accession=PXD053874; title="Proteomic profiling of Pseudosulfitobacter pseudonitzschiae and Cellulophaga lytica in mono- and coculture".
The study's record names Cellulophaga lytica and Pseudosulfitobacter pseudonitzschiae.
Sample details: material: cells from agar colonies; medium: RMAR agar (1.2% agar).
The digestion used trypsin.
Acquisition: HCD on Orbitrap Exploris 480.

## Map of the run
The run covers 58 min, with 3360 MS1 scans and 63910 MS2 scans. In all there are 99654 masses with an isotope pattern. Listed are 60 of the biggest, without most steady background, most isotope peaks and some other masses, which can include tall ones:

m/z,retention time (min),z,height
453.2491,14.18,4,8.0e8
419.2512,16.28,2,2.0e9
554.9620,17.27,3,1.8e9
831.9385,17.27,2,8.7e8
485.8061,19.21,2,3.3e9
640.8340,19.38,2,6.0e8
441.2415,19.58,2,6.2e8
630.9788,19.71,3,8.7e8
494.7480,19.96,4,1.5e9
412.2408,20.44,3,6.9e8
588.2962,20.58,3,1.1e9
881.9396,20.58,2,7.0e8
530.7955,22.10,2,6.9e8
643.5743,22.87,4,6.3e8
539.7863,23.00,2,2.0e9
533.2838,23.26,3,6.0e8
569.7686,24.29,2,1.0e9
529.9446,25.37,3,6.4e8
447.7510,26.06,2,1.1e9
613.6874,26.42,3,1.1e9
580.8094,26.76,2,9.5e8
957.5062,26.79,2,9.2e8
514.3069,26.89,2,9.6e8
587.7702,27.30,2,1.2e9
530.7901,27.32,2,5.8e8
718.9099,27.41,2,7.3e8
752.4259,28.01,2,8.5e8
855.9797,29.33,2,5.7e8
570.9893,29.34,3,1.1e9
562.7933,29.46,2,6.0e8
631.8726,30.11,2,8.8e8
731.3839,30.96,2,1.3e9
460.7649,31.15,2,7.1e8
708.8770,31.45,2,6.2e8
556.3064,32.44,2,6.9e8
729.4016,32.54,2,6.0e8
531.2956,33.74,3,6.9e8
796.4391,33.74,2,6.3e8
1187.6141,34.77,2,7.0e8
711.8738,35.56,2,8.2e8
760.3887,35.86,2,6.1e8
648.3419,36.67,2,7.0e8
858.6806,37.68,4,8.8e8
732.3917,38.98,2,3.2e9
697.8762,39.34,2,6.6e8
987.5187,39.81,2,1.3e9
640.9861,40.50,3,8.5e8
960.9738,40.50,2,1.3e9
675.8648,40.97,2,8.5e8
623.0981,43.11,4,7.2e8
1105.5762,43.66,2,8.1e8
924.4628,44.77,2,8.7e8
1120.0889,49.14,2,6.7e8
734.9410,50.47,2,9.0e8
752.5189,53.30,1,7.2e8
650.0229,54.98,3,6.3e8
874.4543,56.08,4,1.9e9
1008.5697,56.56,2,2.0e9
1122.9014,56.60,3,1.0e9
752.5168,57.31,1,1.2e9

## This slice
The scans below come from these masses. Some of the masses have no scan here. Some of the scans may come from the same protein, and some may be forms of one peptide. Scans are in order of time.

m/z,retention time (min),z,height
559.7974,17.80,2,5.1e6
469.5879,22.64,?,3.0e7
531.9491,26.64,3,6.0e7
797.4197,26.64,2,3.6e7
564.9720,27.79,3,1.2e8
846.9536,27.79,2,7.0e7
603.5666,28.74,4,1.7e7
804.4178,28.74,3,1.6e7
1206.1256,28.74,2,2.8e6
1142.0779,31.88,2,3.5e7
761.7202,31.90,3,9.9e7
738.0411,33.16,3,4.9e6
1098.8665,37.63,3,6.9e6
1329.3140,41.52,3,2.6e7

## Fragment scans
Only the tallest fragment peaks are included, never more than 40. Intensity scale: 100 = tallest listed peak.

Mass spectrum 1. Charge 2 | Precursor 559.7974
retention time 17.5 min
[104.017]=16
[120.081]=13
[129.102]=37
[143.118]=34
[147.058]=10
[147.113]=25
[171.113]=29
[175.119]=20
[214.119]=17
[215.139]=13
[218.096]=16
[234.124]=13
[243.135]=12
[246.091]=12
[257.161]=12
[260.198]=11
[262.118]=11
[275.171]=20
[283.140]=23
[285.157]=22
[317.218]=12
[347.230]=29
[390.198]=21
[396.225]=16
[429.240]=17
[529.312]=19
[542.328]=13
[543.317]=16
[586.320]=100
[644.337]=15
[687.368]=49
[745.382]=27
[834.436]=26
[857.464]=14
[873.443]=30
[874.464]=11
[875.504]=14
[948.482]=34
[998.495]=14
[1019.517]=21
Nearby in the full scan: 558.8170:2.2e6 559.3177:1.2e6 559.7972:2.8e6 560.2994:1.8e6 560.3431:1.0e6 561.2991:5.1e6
Matched peaks:
120.081,immonium F
129.102,y(1)-H2O
143.118,a(2)
147.113,y(1)
171.113,b(2)
234.124,NF-CO internal
257.161,a(3)
262.118,NF internal
275.171,y(2)
285.157,b(3)
390.198,y(3)
586.320,y(5)
687.368,y(6)
834.436,y(7)
948.482,y(8)
1019.517,y(9)
Assignment: VANFTPVDQK
Posterior probability: 0.99
Other possibilities: -

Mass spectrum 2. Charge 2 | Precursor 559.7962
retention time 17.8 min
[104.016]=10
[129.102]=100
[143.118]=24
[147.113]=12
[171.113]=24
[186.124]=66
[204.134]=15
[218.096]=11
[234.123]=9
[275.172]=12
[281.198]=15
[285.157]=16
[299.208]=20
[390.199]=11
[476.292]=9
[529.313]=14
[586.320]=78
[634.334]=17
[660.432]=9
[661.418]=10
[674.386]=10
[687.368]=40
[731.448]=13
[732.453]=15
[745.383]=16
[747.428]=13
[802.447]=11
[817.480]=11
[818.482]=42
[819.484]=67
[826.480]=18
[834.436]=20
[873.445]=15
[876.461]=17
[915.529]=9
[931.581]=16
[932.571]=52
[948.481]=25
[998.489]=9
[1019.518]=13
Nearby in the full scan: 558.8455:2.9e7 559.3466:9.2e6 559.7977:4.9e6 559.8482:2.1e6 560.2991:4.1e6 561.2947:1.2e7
The same precursor as scan 1 and at about the same time. Recurring here: scan 1's y(1), y(2), y(3), y(5), y(6), y(7), y(8) and y(9).
Matched peaks:
129.102,y(1)-H2O
143.118,a(2)
147.113,y(1)
171.113,b(2)
275.172,y(2)
285.157,b(3)
390.199,y(3)
586.320,y(5)
687.368,y(6)
834.436,y(7)
948.481,y(8)
1019.518,y(9)
Assignment: VANFTPVDQK
Posterior probability: 0.99
Other possibilities: -

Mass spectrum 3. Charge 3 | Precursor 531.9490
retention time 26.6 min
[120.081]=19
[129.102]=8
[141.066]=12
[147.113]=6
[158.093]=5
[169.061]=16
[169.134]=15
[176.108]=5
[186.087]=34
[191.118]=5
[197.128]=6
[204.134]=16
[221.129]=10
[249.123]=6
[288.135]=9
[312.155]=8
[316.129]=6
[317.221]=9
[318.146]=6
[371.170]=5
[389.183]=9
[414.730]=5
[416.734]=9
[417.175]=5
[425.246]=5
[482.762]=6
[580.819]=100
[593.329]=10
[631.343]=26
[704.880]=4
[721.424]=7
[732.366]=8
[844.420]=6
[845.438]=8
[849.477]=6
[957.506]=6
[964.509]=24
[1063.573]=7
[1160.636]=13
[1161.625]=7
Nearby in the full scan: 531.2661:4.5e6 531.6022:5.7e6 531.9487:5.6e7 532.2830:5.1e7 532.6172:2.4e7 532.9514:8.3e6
Matched peaks:
120.081,immonium F
129.102,y(1)-H2O
147.113,y(1)
158.093,a(2)
169.061,b(2)-NH3
169.134,PV-CO internal
186.087,b(2)
197.128,PV internal
204.134,y(2)
221.129,FT-CO internal
249.123,FT internal
312.155,PVD internal
316.129,b(3)-NH3
317.221,y(3)
416.734,y(7)-NH3++
417.175,b(4)-NH3
425.246,y(7)++
482.762,y(8)++
580.819,y(10)++
593.329,y(5)
631.343,y(11)++
704.880,y(12)++
721.424,y(6)
849.477,y(7)
964.509,y(8)
1063.573,y(9)
1160.636,y(10)
Assignment: ANFTPVDQKFEIGK
Posterior probability: 0.99
Other possibilities: -

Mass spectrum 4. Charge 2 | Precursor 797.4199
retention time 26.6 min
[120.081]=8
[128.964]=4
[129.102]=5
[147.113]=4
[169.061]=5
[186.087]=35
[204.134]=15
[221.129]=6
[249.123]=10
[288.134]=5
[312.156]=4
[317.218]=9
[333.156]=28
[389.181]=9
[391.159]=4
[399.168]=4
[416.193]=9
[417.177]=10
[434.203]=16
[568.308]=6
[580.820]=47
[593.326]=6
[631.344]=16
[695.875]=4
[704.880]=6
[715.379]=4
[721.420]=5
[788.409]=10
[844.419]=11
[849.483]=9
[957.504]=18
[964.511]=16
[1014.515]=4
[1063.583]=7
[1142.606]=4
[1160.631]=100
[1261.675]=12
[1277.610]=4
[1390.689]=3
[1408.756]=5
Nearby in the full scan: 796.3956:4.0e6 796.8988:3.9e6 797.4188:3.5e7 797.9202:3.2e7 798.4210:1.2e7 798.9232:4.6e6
The same neutral mass as scan 3, in a different charge state and at about the same time. The peaks in common include that scan's y(6), y(7), y(8), y(9), y(10), y(10)++, y(11)++ and y(12)++.
Matched peaks:
120.081,immonium F
129.102,y(1)-H2O
147.113,y(1)
169.061,b(2)-NH3
186.087,b(2)
204.134,y(2)
221.129,FT-CO internal
249.123,FT internal
312.156,PVD internal
317.218,y(3)
333.156,b(3)
416.193,b(4)-H2O
417.177,b(4)-NH3
434.203,b(4)
568.308,PVDQK internal
580.820,y(10)++
593.326,y(5)
631.344,y(11)++
695.875,y(12)-H2O++
704.880,y(12)++
715.379,PVDQKF internal
721.420,y(6)
788.409,parent-H2O++
849.483,y(7)
964.511,y(8)
1063.583,y(9)
1142.606,y(10)-H2O
1160.631,y(10)
1261.675,y(11)
1277.610,b(11)
1390.689,b(12)
1408.756,y(12)
Assignment: ANFTPVDQKFEIGK
Posterior probability: 0.99
Other possibilities: -

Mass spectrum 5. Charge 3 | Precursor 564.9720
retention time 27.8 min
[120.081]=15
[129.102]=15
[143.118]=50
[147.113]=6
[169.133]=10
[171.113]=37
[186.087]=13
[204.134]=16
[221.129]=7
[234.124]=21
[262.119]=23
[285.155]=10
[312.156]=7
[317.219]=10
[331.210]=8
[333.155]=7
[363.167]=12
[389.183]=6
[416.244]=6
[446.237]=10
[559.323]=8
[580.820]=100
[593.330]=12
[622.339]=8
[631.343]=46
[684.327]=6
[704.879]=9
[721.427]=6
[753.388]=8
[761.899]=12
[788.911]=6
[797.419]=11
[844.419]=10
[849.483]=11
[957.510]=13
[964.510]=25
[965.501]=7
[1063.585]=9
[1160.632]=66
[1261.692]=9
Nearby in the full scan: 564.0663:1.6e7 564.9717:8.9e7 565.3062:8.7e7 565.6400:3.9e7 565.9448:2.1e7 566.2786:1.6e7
Against scan 4, this peptide measures about 99.07 Da heavier. Recurring here: scan 4's y(7), y(8), y(9), y(10), y(10)++, y(11), y(11)++ and y(12)++. Moved by the same mass: that scan's b(2) to 285.155 (b(3) here).
Matched peaks:
120.081,immonium F
129.102,y(1)-H2O
143.118,a(2)
147.113,y(1)
171.113,b(2)
186.087,AN internal
204.134,y(2)
234.124,NF-CO internal
262.119,NF internal
285.155,b(3)
312.156,PVD internal
317.219,y(3)
333.155,ANF internal
363.167,NFT internal
416.244,y(7)-H2O++
580.820,y(10)++
593.330,y(5)
622.339,y(11)-H2O++
631.343,y(11)++
704.879,y(12)++
721.427,y(6)
753.388,y(13)-NH3++
761.899,y(13)++
788.911,y(14)-NH3++
797.419,y(14)++
844.419,b(8)
849.483,y(7)
964.510,y(8)
1063.585,y(9)
1160.632,y(10)
1261.692,y(11)
Assignment: VANFTPVDQKFEIGK
Posterior probability: 0.99
Other possibilities: -

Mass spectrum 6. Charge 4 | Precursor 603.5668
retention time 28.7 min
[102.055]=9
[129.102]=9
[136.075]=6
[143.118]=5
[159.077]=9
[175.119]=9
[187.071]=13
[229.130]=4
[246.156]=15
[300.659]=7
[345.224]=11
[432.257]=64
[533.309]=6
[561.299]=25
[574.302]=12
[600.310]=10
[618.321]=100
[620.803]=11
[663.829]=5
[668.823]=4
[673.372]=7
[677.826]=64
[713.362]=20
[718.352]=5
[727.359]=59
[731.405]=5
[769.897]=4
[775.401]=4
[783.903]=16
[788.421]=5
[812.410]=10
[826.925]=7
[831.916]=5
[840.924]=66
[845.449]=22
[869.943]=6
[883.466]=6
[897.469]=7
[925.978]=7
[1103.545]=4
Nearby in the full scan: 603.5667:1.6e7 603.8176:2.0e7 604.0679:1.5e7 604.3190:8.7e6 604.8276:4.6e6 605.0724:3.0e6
Matched peaks:
102.055,immonium E
159.077,TG internal
175.119,y(1)
187.071,GE internal
229.130,y(2)-NH3
246.156,y(2)
300.659,y(6)-H2O++
345.224,y(3)
432.257,y(4)
561.299,y(5)
574.302,b(5)
600.310,y(6)-H2O
618.321,y(6)
620.803,b(11)++
668.823,b(12)-H2O++
673.372,b(6)
677.826,b(12)++
718.352,b(13)-H2O++
727.359,b(13)++
731.405,y(7)
783.903,b(14)++
788.421,y(8)
812.410,b(15)++
831.916,b(16)-H2O++
840.924,b(16)++
845.449,b(8)
869.943,y(17)++
897.469,b(17)++
925.978,b(18)++
1103.545,b(10)
Assignment: KTGC[+71.0371]IVTAEEHNVLGGLGESVAR
Posterior probability: 0.90
Other possibilities: -

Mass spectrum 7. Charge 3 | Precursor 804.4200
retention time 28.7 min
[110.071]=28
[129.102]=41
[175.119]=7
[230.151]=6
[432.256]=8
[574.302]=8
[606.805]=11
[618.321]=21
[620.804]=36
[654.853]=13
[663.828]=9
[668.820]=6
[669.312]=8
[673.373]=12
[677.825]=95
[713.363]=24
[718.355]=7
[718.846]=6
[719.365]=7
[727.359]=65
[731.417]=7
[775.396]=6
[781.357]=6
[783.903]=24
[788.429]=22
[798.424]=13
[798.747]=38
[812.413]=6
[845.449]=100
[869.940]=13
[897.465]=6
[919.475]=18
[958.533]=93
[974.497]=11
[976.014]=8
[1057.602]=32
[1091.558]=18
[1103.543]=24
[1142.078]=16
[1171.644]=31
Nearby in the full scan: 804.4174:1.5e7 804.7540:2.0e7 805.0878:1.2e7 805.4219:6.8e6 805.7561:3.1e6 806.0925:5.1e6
Same neutral mass as scan 6, at another charge and at about the same time. The peaks in common include that scan's b(14)++, b(15)++, b(17)++, y(1), y(4), y(6), y(8) and y(17)++.
Matched peaks:
110.071,immonium H
175.119,y(1)
230.151,b(2)
432.256,y(4)
574.302,b(5)
618.321,y(6)
620.804,b(11)++
654.853,y(13)++
668.820,b(12)-H2O++
669.312,b(12)-NH3++
673.373,b(6)
677.825,b(12)++
718.355,b(13)-H2O++
718.846,b(13)-NH3++
727.359,b(13)++
783.903,b(14)++
788.429,y(8)
798.747,parent-NH3+++
812.413,b(15)++
845.449,b(8)
869.940,y(17)++
897.465,b(17)++
919.475,y(18)++
958.533,y(10)
974.497,b(9)
976.014,y(19)++
1057.602,y(11)
1091.558,y(21)++
1103.543,b(10)
1142.078,y(22)++
1171.644,y(12)
Assignment: KTGC[+71.0371]IVTAEEHNVLGGLGESVAR
Posterior probability: 0.90
Other possibilities: -

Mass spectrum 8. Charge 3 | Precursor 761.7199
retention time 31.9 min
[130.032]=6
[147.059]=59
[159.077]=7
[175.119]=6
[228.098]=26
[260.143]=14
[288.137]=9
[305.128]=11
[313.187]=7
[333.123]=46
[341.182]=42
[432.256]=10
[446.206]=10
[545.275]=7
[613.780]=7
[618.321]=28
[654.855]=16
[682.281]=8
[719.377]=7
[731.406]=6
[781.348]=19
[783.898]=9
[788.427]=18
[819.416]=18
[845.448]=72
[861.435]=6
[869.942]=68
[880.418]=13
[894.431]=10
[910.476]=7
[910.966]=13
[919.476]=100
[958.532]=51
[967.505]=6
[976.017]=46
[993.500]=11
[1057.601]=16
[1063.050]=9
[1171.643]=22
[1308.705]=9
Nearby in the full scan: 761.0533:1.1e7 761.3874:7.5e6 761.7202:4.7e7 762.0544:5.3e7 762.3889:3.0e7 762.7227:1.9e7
Compared with scan 6, this peptide measures about 128.10 Da lighter. Shared peaks include scan 6's y(1), y(4), y(6), y(7), y(8) and y(17)++. Shifted by that mass, divided by the ion's charge: that scan's b(5) to 446.206 (b(4) here), b(6) to 545.275 (b(5) here), b(12)++ to 613.780 (b(11)++ here).
Matched peaks:
159.077,b(2)
175.119,y(1)
260.143,C[+71.0371]I-CO internal
288.137,C[+71.0371]I internal
305.128,a(3)
333.123,b(3)
432.256,y(4)
446.206,b(4)
545.275,b(5)
613.780,b(11)++
618.321,y(6)
654.855,y(13)++
719.377,y(14)++
731.406,y(7)
783.898,y(15)++
788.427,y(8)
819.416,y(16)++
845.448,y(9)
861.435,y(17)-NH3++
869.942,y(17)++
910.476,y(18)-H2O++
910.966,y(18)-NH3++
919.476,y(18)++
958.532,y(10)
967.505,y(19)-NH3++
976.017,y(19)++
1057.601,y(11)
1063.050,y(20)++
1171.643,y(12)
1308.705,y(13)
Assignment: TGC[+71.0371]IVTAEEHNVLGGLGESVAR
Posterior probability: 0.90
Other possibilities: -

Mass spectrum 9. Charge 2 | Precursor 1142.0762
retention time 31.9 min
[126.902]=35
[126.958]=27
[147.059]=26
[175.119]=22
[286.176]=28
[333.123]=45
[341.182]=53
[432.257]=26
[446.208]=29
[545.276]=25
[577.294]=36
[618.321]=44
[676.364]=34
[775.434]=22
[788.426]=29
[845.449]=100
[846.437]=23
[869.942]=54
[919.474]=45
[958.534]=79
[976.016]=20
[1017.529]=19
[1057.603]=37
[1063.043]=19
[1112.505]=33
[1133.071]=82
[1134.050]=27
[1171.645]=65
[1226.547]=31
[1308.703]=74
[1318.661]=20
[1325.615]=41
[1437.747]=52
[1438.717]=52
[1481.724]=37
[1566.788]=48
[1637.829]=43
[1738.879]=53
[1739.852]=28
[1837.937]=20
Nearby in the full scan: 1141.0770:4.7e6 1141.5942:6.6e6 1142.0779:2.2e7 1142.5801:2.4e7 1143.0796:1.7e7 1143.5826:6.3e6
Same neutral mass as scan 8, in a different charge state and at about the same time. Shared peaks include that scan's y(10), y(11), y(12), y(13), y(17)++, y(18)++, y(19)++ and y(20)++.
Matched peaks:
175.119,y(1)
333.123,b(3)
432.257,y(4)
446.208,b(4)
545.276,b(5)
618.321,y(6)
788.426,y(8)
845.449,y(9)
869.942,y(17)++
919.474,y(18)++
958.534,y(10)
976.016,y(19)++
1057.603,y(11)
1063.043,y(20)++
1112.505,b(10)
1133.071,parent-H2O++
1171.645,y(12)
1226.547,b(11)
1308.703,y(13)
1325.615,b(12)
1437.747,y(14)
1566.788,y(15)
1637.829,y(16)
1738.879,y(17)
1837.937,y(18)
Assignment: TGC[+71.0371]IVTAEEHNVLGGLGESVAR
Posterior probability: 0.90
Other possibilities: -
Likely interfering peptide: TAILSTTIYDTNNVVVNTNTK, 2+, precursor 1141.60. Ions: b(3) 286.176, y(5) 577.294, y(6) 676.364, y(7) 775.434, y(12) 1318.661, y(13) 1481.724

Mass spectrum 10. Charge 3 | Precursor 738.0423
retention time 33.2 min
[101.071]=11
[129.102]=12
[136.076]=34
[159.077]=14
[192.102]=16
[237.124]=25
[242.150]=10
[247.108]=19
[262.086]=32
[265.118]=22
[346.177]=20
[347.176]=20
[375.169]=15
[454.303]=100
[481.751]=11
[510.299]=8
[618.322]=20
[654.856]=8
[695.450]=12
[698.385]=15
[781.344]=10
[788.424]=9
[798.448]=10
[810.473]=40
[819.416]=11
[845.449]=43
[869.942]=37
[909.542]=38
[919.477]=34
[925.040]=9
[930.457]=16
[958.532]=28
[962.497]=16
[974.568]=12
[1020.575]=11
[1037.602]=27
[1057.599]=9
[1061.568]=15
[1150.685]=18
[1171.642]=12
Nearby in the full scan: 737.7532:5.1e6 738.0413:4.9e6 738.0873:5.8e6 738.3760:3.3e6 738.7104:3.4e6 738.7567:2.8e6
Relative to scan 9, the neutral mass is about 71.03 Da lighter. Recurring here: scan 9's y(6), y(8), y(9), y(10), y(11), y(12), y(17)++ and y(18)++. Shifted by that mass: scan 9's b(3) to 262.086, b(4) to 375.169.
Matched peaks:
159.077,b(2)
262.086,b(3)
347.176,a(4)
375.169,b(4)
618.322,y(6)
654.856,y(13)++
788.424,y(8)
819.416,y(16)++
845.449,y(9)
869.942,y(17)++
919.477,y(18)++
958.532,y(10)
1057.599,y(11)
1171.642,y(12)
Assignment: TGCIVTAEEHNVLGGLGESVAR
Posterior probability: 0.90
Other possibilities: -

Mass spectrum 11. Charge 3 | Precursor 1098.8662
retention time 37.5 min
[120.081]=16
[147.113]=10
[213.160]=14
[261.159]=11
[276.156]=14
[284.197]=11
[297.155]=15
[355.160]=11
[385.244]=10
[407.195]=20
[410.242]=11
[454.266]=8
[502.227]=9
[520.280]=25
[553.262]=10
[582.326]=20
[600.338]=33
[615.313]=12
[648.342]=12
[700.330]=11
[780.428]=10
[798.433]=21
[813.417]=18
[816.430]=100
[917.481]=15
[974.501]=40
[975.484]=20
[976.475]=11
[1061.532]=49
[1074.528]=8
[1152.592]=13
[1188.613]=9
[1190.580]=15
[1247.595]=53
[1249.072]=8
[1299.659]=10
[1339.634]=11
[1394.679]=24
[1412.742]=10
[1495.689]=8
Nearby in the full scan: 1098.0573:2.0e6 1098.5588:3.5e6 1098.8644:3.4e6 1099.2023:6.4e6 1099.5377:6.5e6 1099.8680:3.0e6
Matched peaks:
120.081,immonium F
147.113,y(1)
213.160,b(2)
261.159,FI internal
276.156,y(2)
284.197,b(3)
297.155,PAQ internal
355.160,PQE internal
385.244,b(4)
407.195,y(3)
410.242,PAQL internal
454.266,b(5)-H2O
502.227,PQEF internal
520.280,y(4)
553.262,PTPQE internal
582.326,b(6)-H2O
600.338,b(6)
615.313,PQEFI internal
648.342,y(5)
700.330,PTPQEF internal
780.428,b(8)-H2O
798.433,b(8)
816.430,y(7)
917.481,y(8)
974.501,y(9)
1061.532,y(10)
1152.592,b(11)
1190.580,y(11)
1247.595,y(12)
1249.072,y(23)++
1299.659,b(12)
1339.634,y(25)-NH3++
1394.679,y(13)
1412.742,b(13)
Assignment: VLATSQPTPQEFIGTNDTFGESGTPAQLMEK
Posterior probability: 0.99
Other possibilities: -

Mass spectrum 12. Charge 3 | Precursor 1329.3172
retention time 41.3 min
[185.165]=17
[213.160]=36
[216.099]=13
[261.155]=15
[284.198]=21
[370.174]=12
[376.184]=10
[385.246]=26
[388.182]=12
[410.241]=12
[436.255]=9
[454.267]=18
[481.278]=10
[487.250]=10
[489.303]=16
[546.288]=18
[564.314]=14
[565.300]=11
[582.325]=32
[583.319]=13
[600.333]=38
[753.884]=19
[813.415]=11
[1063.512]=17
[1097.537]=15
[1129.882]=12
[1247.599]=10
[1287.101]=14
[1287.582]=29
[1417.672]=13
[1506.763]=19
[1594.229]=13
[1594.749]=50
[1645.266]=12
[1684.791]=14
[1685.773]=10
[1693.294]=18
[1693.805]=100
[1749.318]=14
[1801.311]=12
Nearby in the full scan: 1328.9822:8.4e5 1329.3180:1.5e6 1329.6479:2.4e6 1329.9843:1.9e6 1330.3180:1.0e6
Relative to scan 11, the neutral mass is about 691.35 Da heavier. Shared peaks include scan 11's b(2), b(3), b(4) and b(6). Shifted by that mass, divided by the ion's charge: that scan's y(23)++ to 1594.749 (y(29)++ here).
Matched peaks:
185.165,a(2)
213.160,b(2)
216.099,SQ internal
261.155,y(2)
284.198,b(3)
376.184,y(3)
385.246,b(4)
388.182,ATSQ internal
410.241,PAQL internal
454.267,b(5)-H2O
546.288,y(5)
582.325,b(6)-H2O
583.319,b(6)-NH3
600.333,b(6)
753.884,y(13)++
1097.537,y(9)
1287.582,y(24)++
1417.672,y(26)++
1506.763,y(13)
1594.749,y(29)++
1645.266,y(30)++
1684.791,y(31)-H2O++
1693.805,y(31)++
1749.318,b(33)++
1801.311,y(33)++
Assignment: VLATSQPTPQEFIGTN(+0.98)DTFGESGTPAQLMEKYGLDNK
Posterior probability: 0.60
Other possibilities: VLATSQPTPQEFIGTNDTFGESGTPAQLMEKYGLDNK with an M+1 precursor 0.05; anything else 0.35
A deamidated peptide is hard to tell from a heavier isotope of the unmodified one.

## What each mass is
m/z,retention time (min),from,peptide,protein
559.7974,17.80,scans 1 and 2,VANFTPVDQK,1-deoxy-D-xylulose-5-phosphate synthase (F0RIA8)
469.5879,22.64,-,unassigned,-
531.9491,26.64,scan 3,ANFTPVDQKFEIGK,1-deoxy-D-xylulose-5-phosphate synthase (F0RIA8)
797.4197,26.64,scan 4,ANFTPVDQKFEIGK,1-deoxy-D-xylulose-5-phosphate synthase (F0RIA8)
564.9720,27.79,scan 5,VANFTPVDQKFEIGK,1-deoxy-D-xylulose-5-phosphate synthase (F0RIA8)
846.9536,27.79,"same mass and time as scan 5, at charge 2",VANFTPVDQKFEIGK,1-deoxy-D-xylulose-5-phosphate synthase (F0RIA8)
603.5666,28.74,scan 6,KTGC[+71.0371]IVTAEEHNVLGGLGESVAR,1-deoxy-D-xylulose-5-phosphate synthase (F0RIA8)
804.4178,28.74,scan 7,KTGC[+71.0371]IVTAEEHNVLGGLGESVAR,1-deoxy-D-xylulose-5-phosphate synthase (F0RIA8)
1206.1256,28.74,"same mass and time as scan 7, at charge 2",KTGC[+71.0371]IVTAEEHNVLGGLGESVAR,1-deoxy-D-xylulose-5-phosphate synthase (F0RIA8)
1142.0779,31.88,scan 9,TGC[+71.0371]IVTAEEHNVLGGLGESVAR,1-deoxy-D-xylulose-5-phosphate synthase (F0RIA8)
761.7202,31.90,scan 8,TGC[+71.0371]IVTAEEHNVLGGLGESVAR,1-deoxy-D-xylulose-5-phosphate synthase (F0RIA8)
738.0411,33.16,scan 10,TGCIVTAEEHNVLGGLGESVAR,1-deoxy-D-xylulose-5-phosphate synthase (F0RIA8)
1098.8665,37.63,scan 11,VLATSQPTPQEFIGTNDTFGESGTPAQLMEK,1-deoxy-D-xylulose-5-phosphate synthase (F0RIA8)
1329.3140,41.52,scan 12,VLATSQPTPQEFIGTN(+0.98)DTFGESGTPAQLMEKYGLDNK (uncertain),"1-deoxy-D-xylulose-5-phosphate synthase (F0RIA8), if the peptide is right"

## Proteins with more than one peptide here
- Scans 1, 2, 3, 4, 5, 6, 7, 8, 9, 10 and 11: 6 peptides of 1-deoxy-D-xylulose-5-phosphate synthase (Celly_0399, F0RIA8). These scans cover residues 173-187 and 245-298 of its 317 residues. Scan 12 may belong here too.